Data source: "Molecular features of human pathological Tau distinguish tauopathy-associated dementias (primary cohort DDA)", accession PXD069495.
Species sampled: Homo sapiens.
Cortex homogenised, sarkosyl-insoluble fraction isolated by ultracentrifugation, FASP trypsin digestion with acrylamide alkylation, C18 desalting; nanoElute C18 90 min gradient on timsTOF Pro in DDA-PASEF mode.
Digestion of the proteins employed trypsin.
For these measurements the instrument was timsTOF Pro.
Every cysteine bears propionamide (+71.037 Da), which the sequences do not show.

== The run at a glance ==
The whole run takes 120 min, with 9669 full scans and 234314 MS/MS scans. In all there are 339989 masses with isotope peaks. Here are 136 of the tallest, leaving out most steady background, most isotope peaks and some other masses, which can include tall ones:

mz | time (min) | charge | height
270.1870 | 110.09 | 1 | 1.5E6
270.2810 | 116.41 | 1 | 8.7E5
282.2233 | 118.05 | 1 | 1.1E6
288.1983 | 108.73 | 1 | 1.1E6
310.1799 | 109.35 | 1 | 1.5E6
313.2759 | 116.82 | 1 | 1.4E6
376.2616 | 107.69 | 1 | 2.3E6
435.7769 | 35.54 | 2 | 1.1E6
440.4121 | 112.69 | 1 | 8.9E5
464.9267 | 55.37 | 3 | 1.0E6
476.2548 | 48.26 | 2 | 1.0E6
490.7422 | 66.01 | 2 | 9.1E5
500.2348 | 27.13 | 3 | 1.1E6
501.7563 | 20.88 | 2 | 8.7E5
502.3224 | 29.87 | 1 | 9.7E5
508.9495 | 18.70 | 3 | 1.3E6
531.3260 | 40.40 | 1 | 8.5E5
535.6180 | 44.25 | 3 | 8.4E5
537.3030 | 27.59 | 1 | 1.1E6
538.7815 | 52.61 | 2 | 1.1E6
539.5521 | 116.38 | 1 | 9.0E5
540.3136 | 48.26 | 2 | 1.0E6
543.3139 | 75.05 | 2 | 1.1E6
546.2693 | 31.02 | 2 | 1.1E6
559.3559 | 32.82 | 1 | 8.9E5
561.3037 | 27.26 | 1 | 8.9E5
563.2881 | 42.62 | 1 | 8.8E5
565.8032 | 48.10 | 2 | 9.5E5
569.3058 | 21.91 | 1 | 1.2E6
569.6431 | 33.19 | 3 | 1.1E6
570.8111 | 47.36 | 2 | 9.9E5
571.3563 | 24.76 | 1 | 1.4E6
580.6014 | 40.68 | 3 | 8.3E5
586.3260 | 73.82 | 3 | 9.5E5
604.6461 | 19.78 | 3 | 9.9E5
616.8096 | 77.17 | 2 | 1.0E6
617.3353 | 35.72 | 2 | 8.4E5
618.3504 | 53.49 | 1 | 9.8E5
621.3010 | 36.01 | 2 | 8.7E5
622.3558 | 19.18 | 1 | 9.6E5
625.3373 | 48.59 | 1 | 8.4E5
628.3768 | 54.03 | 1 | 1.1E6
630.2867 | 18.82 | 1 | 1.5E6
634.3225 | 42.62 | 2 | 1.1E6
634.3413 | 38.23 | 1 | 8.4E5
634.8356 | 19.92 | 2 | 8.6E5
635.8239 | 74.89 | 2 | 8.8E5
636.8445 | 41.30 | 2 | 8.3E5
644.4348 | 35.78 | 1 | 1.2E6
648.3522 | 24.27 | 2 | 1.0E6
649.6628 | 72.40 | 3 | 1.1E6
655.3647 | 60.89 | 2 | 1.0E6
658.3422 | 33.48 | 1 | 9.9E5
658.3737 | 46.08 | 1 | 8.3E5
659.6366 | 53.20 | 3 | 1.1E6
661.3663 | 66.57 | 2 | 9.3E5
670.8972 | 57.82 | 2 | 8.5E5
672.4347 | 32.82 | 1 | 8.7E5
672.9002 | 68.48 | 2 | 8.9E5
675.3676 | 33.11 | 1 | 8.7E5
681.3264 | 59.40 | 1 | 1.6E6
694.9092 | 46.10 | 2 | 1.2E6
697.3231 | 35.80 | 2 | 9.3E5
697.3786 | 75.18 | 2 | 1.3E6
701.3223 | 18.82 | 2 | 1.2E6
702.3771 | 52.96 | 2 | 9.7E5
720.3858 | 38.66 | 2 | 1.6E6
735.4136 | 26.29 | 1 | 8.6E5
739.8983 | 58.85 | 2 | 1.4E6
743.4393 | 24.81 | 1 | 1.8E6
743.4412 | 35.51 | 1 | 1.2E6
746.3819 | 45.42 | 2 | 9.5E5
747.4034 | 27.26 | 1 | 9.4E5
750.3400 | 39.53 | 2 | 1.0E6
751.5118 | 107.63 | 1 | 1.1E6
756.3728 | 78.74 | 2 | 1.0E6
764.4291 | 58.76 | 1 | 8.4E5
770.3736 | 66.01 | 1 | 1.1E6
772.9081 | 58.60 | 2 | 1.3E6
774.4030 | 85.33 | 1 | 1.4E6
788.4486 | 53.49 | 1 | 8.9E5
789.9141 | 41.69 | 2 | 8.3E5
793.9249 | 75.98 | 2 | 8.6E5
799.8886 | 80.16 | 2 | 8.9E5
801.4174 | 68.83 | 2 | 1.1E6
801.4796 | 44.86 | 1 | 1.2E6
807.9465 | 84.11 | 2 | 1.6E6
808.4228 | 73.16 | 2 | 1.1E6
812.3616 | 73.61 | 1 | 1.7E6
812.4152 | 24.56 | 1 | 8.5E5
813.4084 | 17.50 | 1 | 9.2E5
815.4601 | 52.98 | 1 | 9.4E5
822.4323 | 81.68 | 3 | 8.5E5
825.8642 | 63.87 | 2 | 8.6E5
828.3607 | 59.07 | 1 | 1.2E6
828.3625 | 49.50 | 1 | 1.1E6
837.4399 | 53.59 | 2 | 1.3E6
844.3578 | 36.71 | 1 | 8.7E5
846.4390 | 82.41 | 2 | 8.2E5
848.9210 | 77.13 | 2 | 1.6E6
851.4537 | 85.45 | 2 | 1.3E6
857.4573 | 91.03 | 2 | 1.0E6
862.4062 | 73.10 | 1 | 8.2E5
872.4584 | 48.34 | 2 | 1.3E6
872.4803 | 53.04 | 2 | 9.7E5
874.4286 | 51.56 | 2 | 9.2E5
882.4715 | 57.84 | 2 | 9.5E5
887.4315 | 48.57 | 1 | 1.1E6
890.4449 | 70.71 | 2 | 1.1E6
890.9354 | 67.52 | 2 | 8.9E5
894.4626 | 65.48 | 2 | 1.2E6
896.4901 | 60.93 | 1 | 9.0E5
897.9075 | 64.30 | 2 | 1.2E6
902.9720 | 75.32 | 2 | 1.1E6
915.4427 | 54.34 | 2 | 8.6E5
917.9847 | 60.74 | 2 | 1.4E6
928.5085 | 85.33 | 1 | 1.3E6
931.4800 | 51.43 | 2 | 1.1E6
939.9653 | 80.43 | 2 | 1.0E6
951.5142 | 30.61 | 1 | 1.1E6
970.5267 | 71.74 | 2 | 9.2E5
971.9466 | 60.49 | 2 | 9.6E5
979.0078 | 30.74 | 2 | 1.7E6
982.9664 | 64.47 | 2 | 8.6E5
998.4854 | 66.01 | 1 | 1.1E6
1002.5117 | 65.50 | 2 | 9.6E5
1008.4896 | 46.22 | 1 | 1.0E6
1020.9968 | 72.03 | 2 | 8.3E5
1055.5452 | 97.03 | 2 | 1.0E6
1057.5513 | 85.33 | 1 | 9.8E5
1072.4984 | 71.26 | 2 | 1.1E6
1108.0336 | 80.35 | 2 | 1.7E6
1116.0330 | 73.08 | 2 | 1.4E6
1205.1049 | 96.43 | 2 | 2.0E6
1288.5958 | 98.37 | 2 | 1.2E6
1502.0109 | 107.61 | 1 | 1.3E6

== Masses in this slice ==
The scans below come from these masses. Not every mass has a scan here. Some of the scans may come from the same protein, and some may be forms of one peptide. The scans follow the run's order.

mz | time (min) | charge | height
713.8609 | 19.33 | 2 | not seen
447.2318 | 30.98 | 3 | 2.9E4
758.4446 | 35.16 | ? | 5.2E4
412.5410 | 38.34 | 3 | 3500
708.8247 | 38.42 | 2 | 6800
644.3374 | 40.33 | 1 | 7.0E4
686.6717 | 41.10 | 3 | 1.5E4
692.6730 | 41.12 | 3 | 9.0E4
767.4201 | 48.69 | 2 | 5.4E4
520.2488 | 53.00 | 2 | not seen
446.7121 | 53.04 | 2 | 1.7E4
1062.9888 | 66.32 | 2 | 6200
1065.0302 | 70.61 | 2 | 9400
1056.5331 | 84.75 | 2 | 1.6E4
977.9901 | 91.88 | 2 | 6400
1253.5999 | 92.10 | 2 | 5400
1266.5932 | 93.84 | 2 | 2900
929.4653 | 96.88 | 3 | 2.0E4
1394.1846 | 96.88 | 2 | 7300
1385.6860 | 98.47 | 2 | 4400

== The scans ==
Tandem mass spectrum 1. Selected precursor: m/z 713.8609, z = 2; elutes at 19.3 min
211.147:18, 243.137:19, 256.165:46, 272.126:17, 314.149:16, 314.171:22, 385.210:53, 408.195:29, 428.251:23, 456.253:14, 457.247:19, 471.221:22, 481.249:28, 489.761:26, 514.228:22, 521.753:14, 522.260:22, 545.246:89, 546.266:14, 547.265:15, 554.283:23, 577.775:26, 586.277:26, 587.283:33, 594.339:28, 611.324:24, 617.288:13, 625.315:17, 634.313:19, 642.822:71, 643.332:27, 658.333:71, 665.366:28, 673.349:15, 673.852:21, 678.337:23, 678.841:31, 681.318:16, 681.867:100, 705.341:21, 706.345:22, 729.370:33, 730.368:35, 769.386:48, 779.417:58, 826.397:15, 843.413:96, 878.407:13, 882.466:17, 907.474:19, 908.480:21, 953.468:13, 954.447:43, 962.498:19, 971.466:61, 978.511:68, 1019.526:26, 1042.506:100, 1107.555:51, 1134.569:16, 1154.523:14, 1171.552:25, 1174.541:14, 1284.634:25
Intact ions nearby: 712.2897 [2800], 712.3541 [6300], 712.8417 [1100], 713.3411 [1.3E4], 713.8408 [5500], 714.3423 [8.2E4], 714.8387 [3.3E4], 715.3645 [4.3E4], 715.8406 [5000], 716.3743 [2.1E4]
Matched peaks: 408.195 (y3), 545.246 (y4), 658.333 (y5), 729.370 (y6), 843.413 (y7), 971.466 (y8), 1042.506 (y9), 521.753 (y9 2+), 1171.552 (y10), 586.277 (y10 2+), 1284.634 (y11), 642.822 (y11 2+), 678.337 (y12 2+), 256.165 (b3), 385.210 (b4), 769.386 (b8), 882.466 (b9), 1019.526 (b10), 481.249 (y4-CH4SO), 779.417 (y7-CH4SO), 826.397 (y7-NH3), 907.474 (y8-CH4SO), 954.447 (y8-NH3), 978.511 (y9-CH4SO), 489.761 (y9-CH4SO 2+), 1107.555 (y10-CH4SO), 1154.523 (y10-NH3), 554.283 (y10-CH4SO 2+), 634.313 (y11-NH3 2+), 681.318 (b7-NH3), 705.341 (precursor-NH3 2+), 314.171 (internal ALE), 678.841 (y12 2+ M+1), 908.480 (y8-CH4SO M+1)
Proposed sequence: AALEAQNALHNM[+15.9949]K
How sure: very strong, 99%
Source protein: CUGBP Elav-like family member 1 (CELF1, Q92879)

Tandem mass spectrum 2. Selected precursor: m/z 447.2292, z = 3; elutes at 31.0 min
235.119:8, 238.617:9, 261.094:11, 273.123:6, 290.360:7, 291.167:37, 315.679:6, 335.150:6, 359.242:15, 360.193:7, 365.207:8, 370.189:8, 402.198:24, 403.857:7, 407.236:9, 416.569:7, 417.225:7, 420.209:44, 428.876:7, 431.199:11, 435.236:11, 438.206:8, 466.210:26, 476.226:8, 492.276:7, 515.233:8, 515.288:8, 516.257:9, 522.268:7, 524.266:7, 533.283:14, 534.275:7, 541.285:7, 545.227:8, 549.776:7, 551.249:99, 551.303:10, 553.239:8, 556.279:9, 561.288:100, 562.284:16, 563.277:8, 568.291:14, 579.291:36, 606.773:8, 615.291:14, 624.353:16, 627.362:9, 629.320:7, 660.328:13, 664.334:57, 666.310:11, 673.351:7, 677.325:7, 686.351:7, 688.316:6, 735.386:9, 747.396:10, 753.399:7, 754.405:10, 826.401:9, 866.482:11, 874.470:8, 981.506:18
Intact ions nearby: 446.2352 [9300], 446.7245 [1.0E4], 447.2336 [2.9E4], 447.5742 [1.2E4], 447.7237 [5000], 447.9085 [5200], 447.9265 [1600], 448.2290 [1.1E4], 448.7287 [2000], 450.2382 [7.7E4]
Matched peaks: 291.167 (y3), 420.209 (y4), 551.249 (y5), 664.334 (y6), 874.470 (y8), 466.210 (b5), 579.291 (b6), 402.198 (y4-H2O), 516.257 (b10-H2O 2+), 235.119 (internal PH), 435.236 (internal PHSL)
Proposed sequence: GSPHSLPLMESGK
How sure: very strong, 99%
Source protein: Disco-interacting protein 2 homolog C (DIP2C, Q9Y2E4) (or a close relative)
Probable second peptide in the scan: MKVDLEQHLAR [z=3] - 359.242 (y3), 753.399 (y6), 866.482 (y7), 981.506 (y8)

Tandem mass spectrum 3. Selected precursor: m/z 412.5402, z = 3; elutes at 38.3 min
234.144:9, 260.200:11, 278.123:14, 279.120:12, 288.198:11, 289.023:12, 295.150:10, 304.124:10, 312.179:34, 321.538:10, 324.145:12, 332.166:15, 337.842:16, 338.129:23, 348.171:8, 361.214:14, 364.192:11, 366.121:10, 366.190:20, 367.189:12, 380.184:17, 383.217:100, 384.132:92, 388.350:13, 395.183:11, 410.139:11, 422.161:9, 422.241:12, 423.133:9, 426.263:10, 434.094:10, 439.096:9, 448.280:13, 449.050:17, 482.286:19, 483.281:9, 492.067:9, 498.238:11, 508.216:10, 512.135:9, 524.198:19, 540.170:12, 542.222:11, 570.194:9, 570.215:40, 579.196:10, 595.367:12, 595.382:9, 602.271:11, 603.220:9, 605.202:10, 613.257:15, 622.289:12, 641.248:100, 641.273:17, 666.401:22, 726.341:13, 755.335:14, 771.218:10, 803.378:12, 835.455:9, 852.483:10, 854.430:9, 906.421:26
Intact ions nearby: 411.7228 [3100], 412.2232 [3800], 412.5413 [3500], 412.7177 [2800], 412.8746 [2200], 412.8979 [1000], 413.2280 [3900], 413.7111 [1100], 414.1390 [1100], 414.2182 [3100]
Matched peaks: 312.179 (y2), 383.217 (y3), 482.286 (y4), 595.367 (y5), 666.401 (y6), 852.483 (y7), 384.132 (b3), 570.215 (b4), 641.248 (b5), 295.150 (y2-NH3), 366.190 (y3-NH3), 835.455 (y7-NH3), 366.121 (b3-H2O), 906.421 (b8-H2O), 542.222 (a4), 613.257 (a5), 324.145 (internal HW), 395.183 (internal HWA)
Proposed sequence: DMHWALVAHR
How sure: very strong, 99%
Source protein: Disco-interacting protein 2 homolog C (DIP2C, Q9Y2E4)

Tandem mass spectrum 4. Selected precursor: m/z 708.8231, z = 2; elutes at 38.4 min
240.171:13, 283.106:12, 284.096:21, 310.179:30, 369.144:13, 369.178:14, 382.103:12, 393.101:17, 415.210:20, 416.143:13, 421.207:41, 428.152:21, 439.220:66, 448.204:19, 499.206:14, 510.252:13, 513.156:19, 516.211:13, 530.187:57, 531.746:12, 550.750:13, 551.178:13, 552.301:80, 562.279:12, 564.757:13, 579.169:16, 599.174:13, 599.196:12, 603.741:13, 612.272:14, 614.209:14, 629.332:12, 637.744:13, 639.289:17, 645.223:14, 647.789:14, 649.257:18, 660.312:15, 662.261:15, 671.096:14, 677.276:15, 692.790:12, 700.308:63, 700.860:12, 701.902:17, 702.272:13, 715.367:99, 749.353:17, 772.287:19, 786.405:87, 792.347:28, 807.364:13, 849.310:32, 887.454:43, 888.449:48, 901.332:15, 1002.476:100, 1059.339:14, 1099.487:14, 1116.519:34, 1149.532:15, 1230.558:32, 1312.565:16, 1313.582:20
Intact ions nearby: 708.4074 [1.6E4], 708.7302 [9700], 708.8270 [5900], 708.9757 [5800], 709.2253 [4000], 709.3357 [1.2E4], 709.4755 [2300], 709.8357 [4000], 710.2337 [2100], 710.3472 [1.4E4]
Matched peaks: 310.179 (y2), 439.220 (y3), 552.301 (y4), 715.367 (y5), 786.405 (y6), 887.454 (y7), 1002.476 (y8), 1116.519 (y9), 1230.558 (y10), 530.187 (b5), 702.272 (b7), 421.207 (y3-H2O), 1099.487 (y9-NH3), 283.106 (b3-H2O), 513.156 (b5-NH3), 614.209 (b6-NH3), 700.308 (precursor-NH3 2+)
Proposed sequence: DANNDTAYIEYK
How sure: very strong, 99%
Source protein: Disco-interacting protein 2 homolog C (DIP2C, Q9Y2E4)

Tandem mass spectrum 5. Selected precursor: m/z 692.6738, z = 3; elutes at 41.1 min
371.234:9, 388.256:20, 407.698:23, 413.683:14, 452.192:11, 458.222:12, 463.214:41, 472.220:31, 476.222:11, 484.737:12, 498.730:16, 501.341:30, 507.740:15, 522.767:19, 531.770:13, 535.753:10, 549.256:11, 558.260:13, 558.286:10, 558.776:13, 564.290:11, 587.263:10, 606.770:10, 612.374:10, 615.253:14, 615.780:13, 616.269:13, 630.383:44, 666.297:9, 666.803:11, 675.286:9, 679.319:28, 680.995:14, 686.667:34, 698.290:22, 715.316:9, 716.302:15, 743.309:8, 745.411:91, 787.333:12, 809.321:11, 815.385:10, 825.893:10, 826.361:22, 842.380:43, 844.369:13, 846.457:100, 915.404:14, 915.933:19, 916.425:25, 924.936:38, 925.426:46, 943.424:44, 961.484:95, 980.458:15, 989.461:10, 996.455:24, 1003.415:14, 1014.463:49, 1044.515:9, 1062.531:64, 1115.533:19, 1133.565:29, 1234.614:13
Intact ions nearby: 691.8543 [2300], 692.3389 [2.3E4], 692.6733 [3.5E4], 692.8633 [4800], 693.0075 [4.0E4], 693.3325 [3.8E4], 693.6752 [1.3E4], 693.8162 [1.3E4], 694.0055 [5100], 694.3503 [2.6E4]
Matched peaks: 388.256 (y3), 501.341 (y4), 630.383 (y5), 745.411 (y6), 846.457 (y7), 961.484 (y8), 1062.531 (y9), 531.770 (y9 2+), 1133.565 (y10), 1234.614 (y11), 924.936 (y16 2+), 564.290 (b5), 679.319 (b6), 842.380 (b7), 943.424 (b8), 472.220 (b8 2+), 1014.463 (b9), 507.740 (b9 2+), 558.260 (b10 2+), 615.780 (b11 2+), 666.297 (b12 2+), 371.234 (y3-NH3), 612.374 (y5-H2O), 1044.515 (y9-H2O), 522.767 (y9-H2O 2+), 558.286 (y10-H2O 2+), 558.776 (y10-NH3 2+), 915.933 (y16-H2O 2+), 916.425 (y16-NH3 2+), 980.458 (y17-NH3 2+), 925.426 (b8-H2O), 463.214 (b8-H2O 2+), 996.455 (b9-H2O), 498.730 (b9-H2O 2+), 549.256 (b10-H2O 2+), 606.770 (b11-H2O 2+), 686.667 (precursor-H2O 3+), 452.192 (internal AQHD), 666.803 (b12 2+ M+1)
Proposed sequence: VQAQHDYTATDTDELQLK
How sure: very strong, 99%
Source protein: Myc box-dependent-interacting protein 1 (BIN1, O00499)

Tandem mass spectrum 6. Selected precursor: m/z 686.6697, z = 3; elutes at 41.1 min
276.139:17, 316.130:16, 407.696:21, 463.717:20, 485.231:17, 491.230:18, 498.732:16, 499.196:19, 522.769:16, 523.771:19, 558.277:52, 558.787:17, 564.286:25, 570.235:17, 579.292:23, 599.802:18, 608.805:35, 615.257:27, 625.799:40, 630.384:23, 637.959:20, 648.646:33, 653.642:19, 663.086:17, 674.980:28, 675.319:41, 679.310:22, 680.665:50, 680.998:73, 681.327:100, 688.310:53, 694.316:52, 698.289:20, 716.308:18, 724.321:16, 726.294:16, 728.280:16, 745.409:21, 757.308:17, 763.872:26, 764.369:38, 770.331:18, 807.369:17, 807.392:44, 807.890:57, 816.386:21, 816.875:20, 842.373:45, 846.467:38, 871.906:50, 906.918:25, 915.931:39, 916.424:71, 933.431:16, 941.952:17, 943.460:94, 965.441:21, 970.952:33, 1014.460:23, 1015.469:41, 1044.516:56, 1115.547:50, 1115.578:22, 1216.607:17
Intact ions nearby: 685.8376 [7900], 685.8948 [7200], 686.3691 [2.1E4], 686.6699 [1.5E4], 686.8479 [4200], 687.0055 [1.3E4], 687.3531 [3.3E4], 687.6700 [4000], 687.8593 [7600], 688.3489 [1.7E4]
Compared with scan 5, the neutral mass is about 18.01 Da lighter. Recurring here: scan 5's b5, b6, b7, b9, y5, y6 and y7. Moved by the same mass, divided by the ion's charge: that scan's y8 to 943.460, y9 to 1044.516, y9 2+ to 522.769, y10 to 1115.547, y11 to 1216.607.
Matched peaks: 630.384 (y5), 745.409 (y6), 846.467 (y7), 943.460 (y8), 1044.516 (y9), 522.769 (y9 2+), 1115.547 (y10), 558.277 (y10 2+), 1216.607 (y11), 608.805 (y11 2+), 816.386 (y14 2+), 915.931 (y16 2+), 653.642 (y17 3+), 564.286 (b5), 679.310 (b6), 842.373 (b7), 1014.460 (b9), 599.802 (y11-H2O 2+), 681.327 (y12-H2O 2+), 807.369 (y14-H2O 2+), 871.906 (y15-NH3 2+), 906.918 (y16-H2O 2+), 970.952 (y17-H2O 2+), 498.732 (b9-H2O 2+), 770.331 (b14-H2O 2+), 680.665 (precursor-H2O 3+), 680.998 (precursor-NH3 3+), 916.424 (y16 2+ M+1)
Proposed sequence: VQAQHDYTATD[-18.0106]TDELQLK
How sure: moderate, 70%
Close rivals: VQAQHDYTAT[-18.0106]DTDELQLK [very weak, 15%]
The site of the modification is ambiguous.
Source protein: Myc box-dependent-interacting protein 1 (BIN1, O00499)

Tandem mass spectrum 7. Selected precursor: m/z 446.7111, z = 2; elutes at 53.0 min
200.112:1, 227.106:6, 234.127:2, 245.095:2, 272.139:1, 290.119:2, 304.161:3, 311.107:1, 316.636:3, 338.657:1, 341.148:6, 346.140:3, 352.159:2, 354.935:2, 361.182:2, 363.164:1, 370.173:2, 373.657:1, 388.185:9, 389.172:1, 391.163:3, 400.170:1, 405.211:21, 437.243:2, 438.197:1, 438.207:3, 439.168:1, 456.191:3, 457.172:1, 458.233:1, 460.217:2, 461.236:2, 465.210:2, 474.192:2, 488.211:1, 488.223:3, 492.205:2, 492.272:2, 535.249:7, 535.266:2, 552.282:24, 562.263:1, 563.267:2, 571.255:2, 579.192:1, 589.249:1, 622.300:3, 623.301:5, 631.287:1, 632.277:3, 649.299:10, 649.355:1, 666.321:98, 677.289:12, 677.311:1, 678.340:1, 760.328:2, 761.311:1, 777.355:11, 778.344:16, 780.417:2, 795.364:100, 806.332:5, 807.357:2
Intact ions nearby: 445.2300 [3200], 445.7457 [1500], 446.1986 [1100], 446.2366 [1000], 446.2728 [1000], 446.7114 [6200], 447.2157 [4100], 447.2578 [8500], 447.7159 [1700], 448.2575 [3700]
Matched peaks: 304.161 (y2), 405.211 (y3), 552.282 (y4), 666.321 (y5), 795.364 (y6), 227.106 (b2), 341.148 (b3), 488.211 (b4), 388.185 (y3-NH3), 535.249 (y4-NH3), 649.299 (y5-NH3), 777.355 (y6-H2O), 778.344 (y6-NH3), 389.172 (y6-H2O 2+), 571.255 (b5-H2O), 460.217 (a4), 438.197 (precursor-NH3 2+), 391.163 (internal ENF)
Proposed sequence: PENFTER
How sure: very strong, 99%
Source protein: Myc box-dependent-interacting protein 1 (BIN1, O00499)

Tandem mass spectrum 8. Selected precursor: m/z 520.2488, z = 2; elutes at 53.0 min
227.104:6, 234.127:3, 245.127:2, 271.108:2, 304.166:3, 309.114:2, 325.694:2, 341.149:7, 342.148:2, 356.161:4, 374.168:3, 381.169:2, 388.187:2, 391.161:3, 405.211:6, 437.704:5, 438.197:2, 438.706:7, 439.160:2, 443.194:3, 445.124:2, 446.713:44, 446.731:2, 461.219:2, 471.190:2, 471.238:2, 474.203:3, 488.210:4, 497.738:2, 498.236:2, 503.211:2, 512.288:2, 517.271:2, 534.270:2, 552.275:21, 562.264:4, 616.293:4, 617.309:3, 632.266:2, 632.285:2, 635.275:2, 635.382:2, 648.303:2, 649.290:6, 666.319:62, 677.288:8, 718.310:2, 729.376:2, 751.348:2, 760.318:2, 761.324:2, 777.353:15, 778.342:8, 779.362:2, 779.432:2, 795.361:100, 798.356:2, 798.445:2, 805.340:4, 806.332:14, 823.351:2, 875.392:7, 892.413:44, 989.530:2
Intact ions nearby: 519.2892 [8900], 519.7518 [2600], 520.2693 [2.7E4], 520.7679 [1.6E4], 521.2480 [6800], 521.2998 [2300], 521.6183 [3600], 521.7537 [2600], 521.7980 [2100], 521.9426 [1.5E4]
Compared with scan 7, this peptide measures about 147.08 Da heavier. Recurring here: scan 7's y2, y3, y4, y5 and y6. Moved by the same mass: scan 7's b4 to 635.275 (b5 here).
Matched peaks: 304.166 (y2), 405.211 (y3), 552.275 (y4), 666.319 (y5), 795.361 (y6), 892.413 (y7), 446.713 (y7 2+), 245.127 (b2), 374.168 (b3), 488.210 (b4), 635.275 (b5), 388.187 (y3-NH3), 534.270 (y4-H2O), 648.303 (y5-H2O), 649.290 (y5-NH3), 777.353 (y6-H2O), 778.342 (y6-NH3), 875.392 (y7-NH3), 437.704 (y7-H2O 2+), 438.197 (y7-NH3 2+), 356.161 (b3-H2O), 471.190 (b4-NH3), 718.310 (b6-H2O), 227.104 (internal PE), 391.161 (internal ENF)
Proposed sequence: FPENFTER
How sure: very strong, 99%
Source protein: Myc box-dependent-interacting protein 1 (BIN1, O00499)

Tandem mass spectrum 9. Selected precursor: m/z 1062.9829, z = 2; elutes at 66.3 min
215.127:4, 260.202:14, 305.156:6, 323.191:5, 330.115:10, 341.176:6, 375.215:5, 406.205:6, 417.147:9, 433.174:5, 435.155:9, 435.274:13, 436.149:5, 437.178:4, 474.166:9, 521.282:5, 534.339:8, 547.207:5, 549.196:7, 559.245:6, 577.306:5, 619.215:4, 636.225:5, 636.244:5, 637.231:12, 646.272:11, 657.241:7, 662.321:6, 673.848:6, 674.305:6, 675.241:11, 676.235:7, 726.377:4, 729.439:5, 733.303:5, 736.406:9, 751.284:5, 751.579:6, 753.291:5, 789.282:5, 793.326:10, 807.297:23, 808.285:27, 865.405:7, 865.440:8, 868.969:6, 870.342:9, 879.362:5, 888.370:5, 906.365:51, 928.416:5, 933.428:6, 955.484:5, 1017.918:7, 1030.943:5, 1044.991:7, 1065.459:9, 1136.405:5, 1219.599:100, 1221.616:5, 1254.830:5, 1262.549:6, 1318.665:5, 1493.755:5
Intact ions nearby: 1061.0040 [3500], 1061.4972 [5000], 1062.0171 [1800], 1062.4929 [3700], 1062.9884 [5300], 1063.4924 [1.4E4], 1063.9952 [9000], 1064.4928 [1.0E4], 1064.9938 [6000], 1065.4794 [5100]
Matched peaks: 435.274 (y3), 534.339 (y4), 736.406 (y6), 865.440 (y7), 1219.599 (y10), 1318.665 (y11), 435.155 (b4), 549.196 (b6), 636.225 (b7), 807.297 (b10), 906.365 (b11), 305.156 (y2-NH3), 330.115 (b3-H2O), 417.147 (b4-H2O), 474.166 (b5-H2O), 675.241 (b8-H2O), 789.282 (b10-H2O)
Proposed sequence: [+42.0106]-AM[+15.9949]SSGGSGGGVPEQEDSVLFR
How sure: strong, 90%
Source protein: Survival motor neuron protein (SMN1, Q16637)

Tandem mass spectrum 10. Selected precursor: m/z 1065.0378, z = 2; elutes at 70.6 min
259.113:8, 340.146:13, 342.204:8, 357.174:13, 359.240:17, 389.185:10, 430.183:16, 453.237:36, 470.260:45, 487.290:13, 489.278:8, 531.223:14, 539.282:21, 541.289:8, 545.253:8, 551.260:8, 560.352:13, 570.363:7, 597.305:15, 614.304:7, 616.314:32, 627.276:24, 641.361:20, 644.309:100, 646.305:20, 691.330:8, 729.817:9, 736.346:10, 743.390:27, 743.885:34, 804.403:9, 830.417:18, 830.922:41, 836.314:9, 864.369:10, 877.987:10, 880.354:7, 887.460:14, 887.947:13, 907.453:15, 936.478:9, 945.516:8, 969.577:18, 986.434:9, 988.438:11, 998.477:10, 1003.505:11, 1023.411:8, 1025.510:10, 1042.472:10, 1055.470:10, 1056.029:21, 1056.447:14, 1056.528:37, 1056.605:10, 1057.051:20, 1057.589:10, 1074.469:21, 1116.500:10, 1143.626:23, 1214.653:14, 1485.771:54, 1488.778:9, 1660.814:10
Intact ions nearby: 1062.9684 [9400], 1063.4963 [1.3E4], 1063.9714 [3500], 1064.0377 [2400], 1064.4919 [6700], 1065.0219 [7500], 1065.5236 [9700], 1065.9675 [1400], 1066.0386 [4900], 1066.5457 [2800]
Matched peaks: 359.240 (y3), 969.577 (y9), 1056.605 (y10), 1143.626 (y11), 1214.653 (y12), 1485.771 (y14), 743.390 (y14 2+), 830.417 (y15 2+), 936.478 (y17 2+), 357.174 (b3), 470.260 (b4), 644.309 (b5), 986.434 (b8), 340.146 (b3-NH3), 453.237 (b4-NH3), 627.276 (b5-NH3), 1055.470 (b9-H2O), 1056.447 (b9-NH3), 616.314 (a5), 1056.029 (precursor-H2O 2+), 1056.528 (precursor-NH3 2+), 342.204 (internal EVI)
Proposed sequence: QEVICPCASSPEALTVAIR
How sure: very strong, 99%
Source protein: Disco-interacting protein 2 homolog C (DIP2C, Q9Y2E4)

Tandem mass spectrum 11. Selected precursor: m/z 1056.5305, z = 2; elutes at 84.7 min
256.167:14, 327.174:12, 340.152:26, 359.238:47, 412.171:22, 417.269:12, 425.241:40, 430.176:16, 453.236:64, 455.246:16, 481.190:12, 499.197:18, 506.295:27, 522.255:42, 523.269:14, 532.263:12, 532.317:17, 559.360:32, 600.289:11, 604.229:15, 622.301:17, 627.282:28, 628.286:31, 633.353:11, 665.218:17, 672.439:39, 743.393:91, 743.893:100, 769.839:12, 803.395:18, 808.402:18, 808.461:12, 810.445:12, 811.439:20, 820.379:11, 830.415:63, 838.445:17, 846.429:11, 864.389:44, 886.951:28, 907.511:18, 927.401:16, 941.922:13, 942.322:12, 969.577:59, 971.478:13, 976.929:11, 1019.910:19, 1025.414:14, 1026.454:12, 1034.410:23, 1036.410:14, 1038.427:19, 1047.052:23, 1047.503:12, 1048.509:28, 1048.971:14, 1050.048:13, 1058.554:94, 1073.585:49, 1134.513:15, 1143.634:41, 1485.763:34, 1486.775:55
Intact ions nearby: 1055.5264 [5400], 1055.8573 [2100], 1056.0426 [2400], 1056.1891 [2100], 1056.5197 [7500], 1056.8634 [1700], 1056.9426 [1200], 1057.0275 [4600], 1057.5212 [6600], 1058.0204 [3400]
Relative to scan 10, the neutral mass is about 17.01 Da lighter. Recurring here: scan 10's y3, y9, y11, y14, y14 2+ and y15 2+. Moved by the same mass: scan 10's b3 to 340.152, b4 to 453.236, b5 to 627.282.
Matched peaks: 359.238 (y3), 559.360 (y5), 672.439 (y6), 969.577 (y9), 1143.634 (y11), 1485.763 (y14), 743.393 (y14 2+), 830.415 (y15 2+), 886.951 (y16 2+), 340.152 (b3), 453.236 (b4), 627.282 (b5), 1038.427 (b9-H2O), 425.241 (a4), 1047.503 (precursor-H2O 2+), 430.176 (internal PCAS), 743.893 (y14 2+ M+1), 1486.775 (y14 M+1)
Proposed sequence: [-17.0265]-QEVICPCASSPEALTVAIR
How sure: strong, 90%
Source protein: Disco-interacting protein 2 homolog C (DIP2C, Q9Y2E4)

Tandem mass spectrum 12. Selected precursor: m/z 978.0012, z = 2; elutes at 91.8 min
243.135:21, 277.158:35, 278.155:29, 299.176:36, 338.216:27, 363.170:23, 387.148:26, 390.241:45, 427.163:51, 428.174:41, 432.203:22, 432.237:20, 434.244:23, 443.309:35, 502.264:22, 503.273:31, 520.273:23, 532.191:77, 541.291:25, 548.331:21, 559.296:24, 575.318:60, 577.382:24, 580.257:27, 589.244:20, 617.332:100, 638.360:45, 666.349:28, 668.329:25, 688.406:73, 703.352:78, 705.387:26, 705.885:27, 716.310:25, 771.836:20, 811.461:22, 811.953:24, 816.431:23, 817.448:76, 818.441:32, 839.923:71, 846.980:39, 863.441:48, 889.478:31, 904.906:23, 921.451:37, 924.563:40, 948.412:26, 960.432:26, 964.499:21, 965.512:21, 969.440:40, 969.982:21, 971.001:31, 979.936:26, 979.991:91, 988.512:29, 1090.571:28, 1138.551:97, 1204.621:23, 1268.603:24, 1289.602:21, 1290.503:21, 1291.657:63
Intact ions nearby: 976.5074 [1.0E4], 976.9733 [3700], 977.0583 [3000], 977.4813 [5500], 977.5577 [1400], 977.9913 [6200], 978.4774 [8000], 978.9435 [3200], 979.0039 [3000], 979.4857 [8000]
Matched peaks: 617.332 (y6), 964.499 (y9), 839.923 (y15 2+), 921.451 (y16 2+), 277.158 (b2), 390.241 (b3), 575.318 (b5), 688.406 (b6), 817.448 (b7), 1138.551 (b9)
Proposed sequence: IYLGQLECFSLGNLDAK
How sure: very strong, 99%
Source protein: GDP-mannose 4,6 dehydratase (GMDS, O60547)

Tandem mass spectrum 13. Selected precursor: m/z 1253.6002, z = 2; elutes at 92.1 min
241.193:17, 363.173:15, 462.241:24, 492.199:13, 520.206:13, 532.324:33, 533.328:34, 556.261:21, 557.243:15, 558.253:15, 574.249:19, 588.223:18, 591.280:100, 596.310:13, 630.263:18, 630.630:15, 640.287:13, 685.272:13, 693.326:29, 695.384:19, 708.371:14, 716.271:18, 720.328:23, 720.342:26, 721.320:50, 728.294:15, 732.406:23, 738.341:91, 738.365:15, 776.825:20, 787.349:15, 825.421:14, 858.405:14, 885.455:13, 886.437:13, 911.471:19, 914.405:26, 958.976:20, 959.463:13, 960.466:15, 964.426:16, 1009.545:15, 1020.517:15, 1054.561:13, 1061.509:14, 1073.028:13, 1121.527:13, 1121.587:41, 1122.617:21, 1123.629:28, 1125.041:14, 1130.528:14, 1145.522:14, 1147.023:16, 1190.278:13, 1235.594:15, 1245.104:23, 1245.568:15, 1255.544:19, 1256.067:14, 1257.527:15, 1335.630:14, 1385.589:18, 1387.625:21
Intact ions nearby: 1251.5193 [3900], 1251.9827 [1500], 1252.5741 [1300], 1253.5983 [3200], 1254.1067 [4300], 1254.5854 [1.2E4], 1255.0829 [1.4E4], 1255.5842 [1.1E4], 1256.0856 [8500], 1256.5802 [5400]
Matched peaks: 532.324 (y4), 695.384 (y5), 911.471 (y7), 1121.587 (y9), 363.173 (b3), 492.199 (b4), 591.280 (b5), 738.341 (b6), 1257.527 (b11), 1385.589 (b13), 574.249 (b5-NH3), 720.342 (b6-H2O), 721.320 (b6-NH3), 964.426 (b8-H2O), 1245.104 (precursor-NH3 2+), 520.206 (internal PM[+15.9949]TSS)
Proposed sequence: NTFEVFPM[+15.9949]TSSGAPISEYPFIR
How sure: strong, 90%
Source protein: Disco-interacting protein 2 homolog C (DIP2C, Q9Y2E4)

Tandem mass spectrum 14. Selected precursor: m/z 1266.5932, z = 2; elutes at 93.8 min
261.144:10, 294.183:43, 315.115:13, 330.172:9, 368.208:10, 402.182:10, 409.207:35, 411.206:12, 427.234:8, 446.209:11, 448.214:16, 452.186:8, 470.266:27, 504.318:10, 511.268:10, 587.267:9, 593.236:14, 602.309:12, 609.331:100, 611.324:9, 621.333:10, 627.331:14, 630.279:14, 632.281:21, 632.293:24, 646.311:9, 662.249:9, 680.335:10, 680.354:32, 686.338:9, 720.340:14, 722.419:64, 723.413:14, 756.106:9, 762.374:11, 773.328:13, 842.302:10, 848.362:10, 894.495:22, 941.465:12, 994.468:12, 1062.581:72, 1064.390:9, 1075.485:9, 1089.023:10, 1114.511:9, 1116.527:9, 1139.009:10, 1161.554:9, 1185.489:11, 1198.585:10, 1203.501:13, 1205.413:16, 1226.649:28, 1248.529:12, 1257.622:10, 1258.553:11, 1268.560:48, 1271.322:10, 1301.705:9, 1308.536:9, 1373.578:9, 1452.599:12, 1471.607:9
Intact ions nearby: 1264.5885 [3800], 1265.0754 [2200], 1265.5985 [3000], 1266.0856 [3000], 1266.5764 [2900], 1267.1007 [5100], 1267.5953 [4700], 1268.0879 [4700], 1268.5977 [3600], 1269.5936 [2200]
Matched peaks: 294.183 (y2), 409.207 (y3), 609.331 (y5), 680.354 (y6), 894.495 (y8), 1062.581 (y10), 446.209 (b4), 632.281 (b5), 848.362 (b7), 315.115 (b3-H2O), 1452.599 (b12-H2O)
Proposed sequence: CSAIWSEDGCIYPATIASIDFK
How sure: strong, 90%
Source protein: Survival motor neuron protein (SMN1, Q16637)

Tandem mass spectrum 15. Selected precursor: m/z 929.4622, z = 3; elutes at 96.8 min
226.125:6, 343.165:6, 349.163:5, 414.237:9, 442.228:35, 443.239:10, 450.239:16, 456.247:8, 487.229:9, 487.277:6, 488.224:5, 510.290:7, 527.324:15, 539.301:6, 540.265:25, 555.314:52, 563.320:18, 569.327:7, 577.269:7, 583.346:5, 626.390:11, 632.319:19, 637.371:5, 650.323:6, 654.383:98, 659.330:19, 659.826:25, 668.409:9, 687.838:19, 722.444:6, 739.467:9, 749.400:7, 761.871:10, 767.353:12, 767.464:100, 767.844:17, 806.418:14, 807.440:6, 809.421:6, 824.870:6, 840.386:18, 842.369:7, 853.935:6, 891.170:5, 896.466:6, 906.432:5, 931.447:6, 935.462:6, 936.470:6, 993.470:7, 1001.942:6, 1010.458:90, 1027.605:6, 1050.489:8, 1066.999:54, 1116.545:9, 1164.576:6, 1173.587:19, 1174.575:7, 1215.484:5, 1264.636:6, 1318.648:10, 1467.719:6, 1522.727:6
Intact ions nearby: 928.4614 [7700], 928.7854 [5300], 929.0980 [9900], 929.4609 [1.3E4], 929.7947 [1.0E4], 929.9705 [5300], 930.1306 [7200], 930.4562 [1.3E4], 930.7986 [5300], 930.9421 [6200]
Matched peaks: 450.239 (y4), 563.320 (y5), 749.400 (y6), 806.418 (y7), 935.462 (y8), 1050.489 (y9), 767.353 (y13 2+), 1010.458 (y17 2+), 1066.999 (y18 2+), 1116.545 (y19 2+), 343.165 (b4), 442.228 (b5), 555.314 (b6), 654.383 (b7), 767.464 (b8), 1001.942 (y17-NH3 2+), 1164.576 (y20-NH3 2+), 414.237 (a5), 626.390 (a7), 739.467 (a8), 487.229 (internal PFQN), 936.470 (y8 M+1)
Proposed sequence: AGDVVLVIPFQNPEEQDEGWLM[+15.9949]GVK
How sure: very strong, 99%
Source protein: Myc box-dependent-interacting protein 1 (BIN1, O00499)

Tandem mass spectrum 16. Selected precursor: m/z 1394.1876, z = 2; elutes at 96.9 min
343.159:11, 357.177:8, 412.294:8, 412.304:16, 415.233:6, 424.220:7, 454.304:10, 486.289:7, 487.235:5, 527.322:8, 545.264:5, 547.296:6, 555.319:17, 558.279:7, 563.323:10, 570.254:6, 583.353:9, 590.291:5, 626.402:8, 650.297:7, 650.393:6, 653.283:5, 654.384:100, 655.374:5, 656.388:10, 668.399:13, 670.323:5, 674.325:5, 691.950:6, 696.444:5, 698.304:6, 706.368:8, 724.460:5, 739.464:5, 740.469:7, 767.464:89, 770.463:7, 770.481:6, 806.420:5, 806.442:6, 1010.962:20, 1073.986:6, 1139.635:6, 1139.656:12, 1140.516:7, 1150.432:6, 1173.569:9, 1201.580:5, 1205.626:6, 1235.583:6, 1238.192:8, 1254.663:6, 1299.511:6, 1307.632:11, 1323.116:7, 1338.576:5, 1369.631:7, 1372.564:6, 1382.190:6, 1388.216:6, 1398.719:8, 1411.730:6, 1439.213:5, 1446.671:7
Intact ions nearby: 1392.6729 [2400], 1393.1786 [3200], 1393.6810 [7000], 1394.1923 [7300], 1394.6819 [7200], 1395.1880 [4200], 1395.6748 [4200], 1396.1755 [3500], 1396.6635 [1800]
Compared with scan 15, this peptide measures about 1.00 Da heavier. Shared peaks include scan 15's b4, b6, b7, b8, y5 and y7. Shifted by that mass, divided by the ion's charge: that scan's y17 2+ to 1010.962.
Matched peaks: 563.323 (y5), 806.420 (y7), 1010.962 (y17 2+), 1173.569 (y20 2+), 343.159 (b4), 555.319 (b6), 654.384 (b7), 767.464 (b8), 1139.656 (b11), 1254.663 (b12), 424.220 (b5-H2O), 527.322 (a6)
Proposed sequence: AGDVVLVIPFQN[+0.9840]PEEQDEGWLM[+15.9949]GVK
How sure: weak, 60%
Close rivals: AGDVVLVIPFQNPEEQ[+0.9840]DEGWLM[+15.9949]GVK [very weak, 5%]; AGDVVLVIPFQ[+0.9840]NPEEQDEGWLM[+15.9949]GVK [very weak, 5%]
The site of the modification is ambiguous.
Source protein: Myc box-dependent-interacting protein 1 (BIN1, O00499), if the peptide is right

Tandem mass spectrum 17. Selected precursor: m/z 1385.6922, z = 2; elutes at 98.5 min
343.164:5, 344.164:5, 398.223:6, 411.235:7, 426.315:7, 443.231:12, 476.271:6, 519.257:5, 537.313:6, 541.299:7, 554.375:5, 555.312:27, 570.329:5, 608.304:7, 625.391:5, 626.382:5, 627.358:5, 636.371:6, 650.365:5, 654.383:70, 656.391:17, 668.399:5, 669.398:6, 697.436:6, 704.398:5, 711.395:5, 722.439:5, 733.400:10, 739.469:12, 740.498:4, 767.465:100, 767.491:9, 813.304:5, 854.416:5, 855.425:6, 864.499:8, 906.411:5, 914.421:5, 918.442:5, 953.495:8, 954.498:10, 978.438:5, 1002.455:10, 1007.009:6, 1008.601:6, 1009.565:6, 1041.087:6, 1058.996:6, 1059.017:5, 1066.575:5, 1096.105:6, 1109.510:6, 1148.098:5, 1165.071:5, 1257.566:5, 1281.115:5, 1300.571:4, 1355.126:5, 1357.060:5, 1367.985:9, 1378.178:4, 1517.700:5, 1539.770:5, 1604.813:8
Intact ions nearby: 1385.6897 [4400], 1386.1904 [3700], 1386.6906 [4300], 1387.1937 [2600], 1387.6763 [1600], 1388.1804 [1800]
Against scan 15, the neutral mass is about 15.99 Da lighter. The peaks in common include scan 15's b4, b6, b7 and b8. Moved by the same mass, divided by the ion's charge: scan 15's y6 to 733.400, y17 2+ to 1002.455, y18 2+ to 1058.996.
Matched peaks: 733.400 (y6), 1517.700 (y13), 1002.455 (y17 2+), 1058.996 (y18 2+), 1165.071 (y20 2+), 343.164 (b4), 555.312 (b6), 654.383 (b7), 767.465 (b8), 537.313 (b6-H2O), 636.371 (b7-H2O), 626.382 (a7), 739.469 (a8)
Proposed sequence: AGDVVLVIPFQNPEEQDEGWLMGVK
How sure: strong, 90%
Source protein: Myc box-dependent-interacting protein 1 (BIN1, O00499)

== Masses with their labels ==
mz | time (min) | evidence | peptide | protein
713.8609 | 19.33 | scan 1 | AALEAQNALHNM[+15.9949]K | CELF1
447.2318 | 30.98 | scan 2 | GSPHSLPLMESGK | DIP2C (or a close relative)
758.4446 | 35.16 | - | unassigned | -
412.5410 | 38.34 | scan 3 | DMHWALVAHR | DIP2C
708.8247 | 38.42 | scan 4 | DANNDTAYIEYK | DIP2C
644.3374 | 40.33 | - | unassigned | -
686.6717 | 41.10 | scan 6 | VQAQHDYTATD[-18.0106]TDELQLK (site uncertain) | BIN1
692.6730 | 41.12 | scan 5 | VQAQHDYTATDTDELQLK | BIN1
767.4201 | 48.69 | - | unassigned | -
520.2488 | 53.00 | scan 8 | FPENFTER | BIN1
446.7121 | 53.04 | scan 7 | PENFTER | BIN1
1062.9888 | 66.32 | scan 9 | [+42.0106]-AM[+15.9949]SSGGSGGGVPEQEDSVLFR | SMN1
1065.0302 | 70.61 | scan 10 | QEVICPCASSPEALTVAIR | DIP2C
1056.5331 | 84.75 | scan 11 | [-17.0265]-QEVICPCASSPEALTVAIR | DIP2C
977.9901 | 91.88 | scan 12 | IYLGQLECFSLGNLDAK | GMDS
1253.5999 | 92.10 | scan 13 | NTFEVFPM[+15.9949]TSSGAPISEYPFIR | DIP2C
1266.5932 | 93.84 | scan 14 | CSAIWSEDGCIYPATIASIDFK | SMN1
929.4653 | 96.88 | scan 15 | AGDVVLVIPFQNPEEQDEGWLM[+15.9949]GVK | BIN1
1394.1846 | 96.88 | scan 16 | AGDVVLVIPFQN[+0.9840]PEEQDEGWLM[+15.9949]GVK (uncertain) | BIN1, if the peptide is right
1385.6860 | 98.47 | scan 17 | AGDVVLVIPFQNPEEQDEGWLMGVK | BIN1

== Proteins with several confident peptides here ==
- Scans 2, 3, 4, 10, 11 and 13: 5 peptides of Disco-interacting protein 2 homolog C (DIP2C, Q9Y2E4). These scans cover residues 489-500, 595-604, 645-663, 753-774 and 1336-1348 of its 1556 residues. 1 of the peptides could also come from a close relative.
- Scans 5, 6, 7, 8, 15 and 17: 4 peptides of Myc box-dependent-interacting protein 1 (BIN1, O00499). These scans cover residues 525-567 and 584-591 of its 593 residues. Scan 16 may belong here too.
- Scans 9 and 14: 2 peptides of Survival motor neuron protein (SMN1, Q16637). These scans cover residues 2-22 and 98-119 of its 294 residues.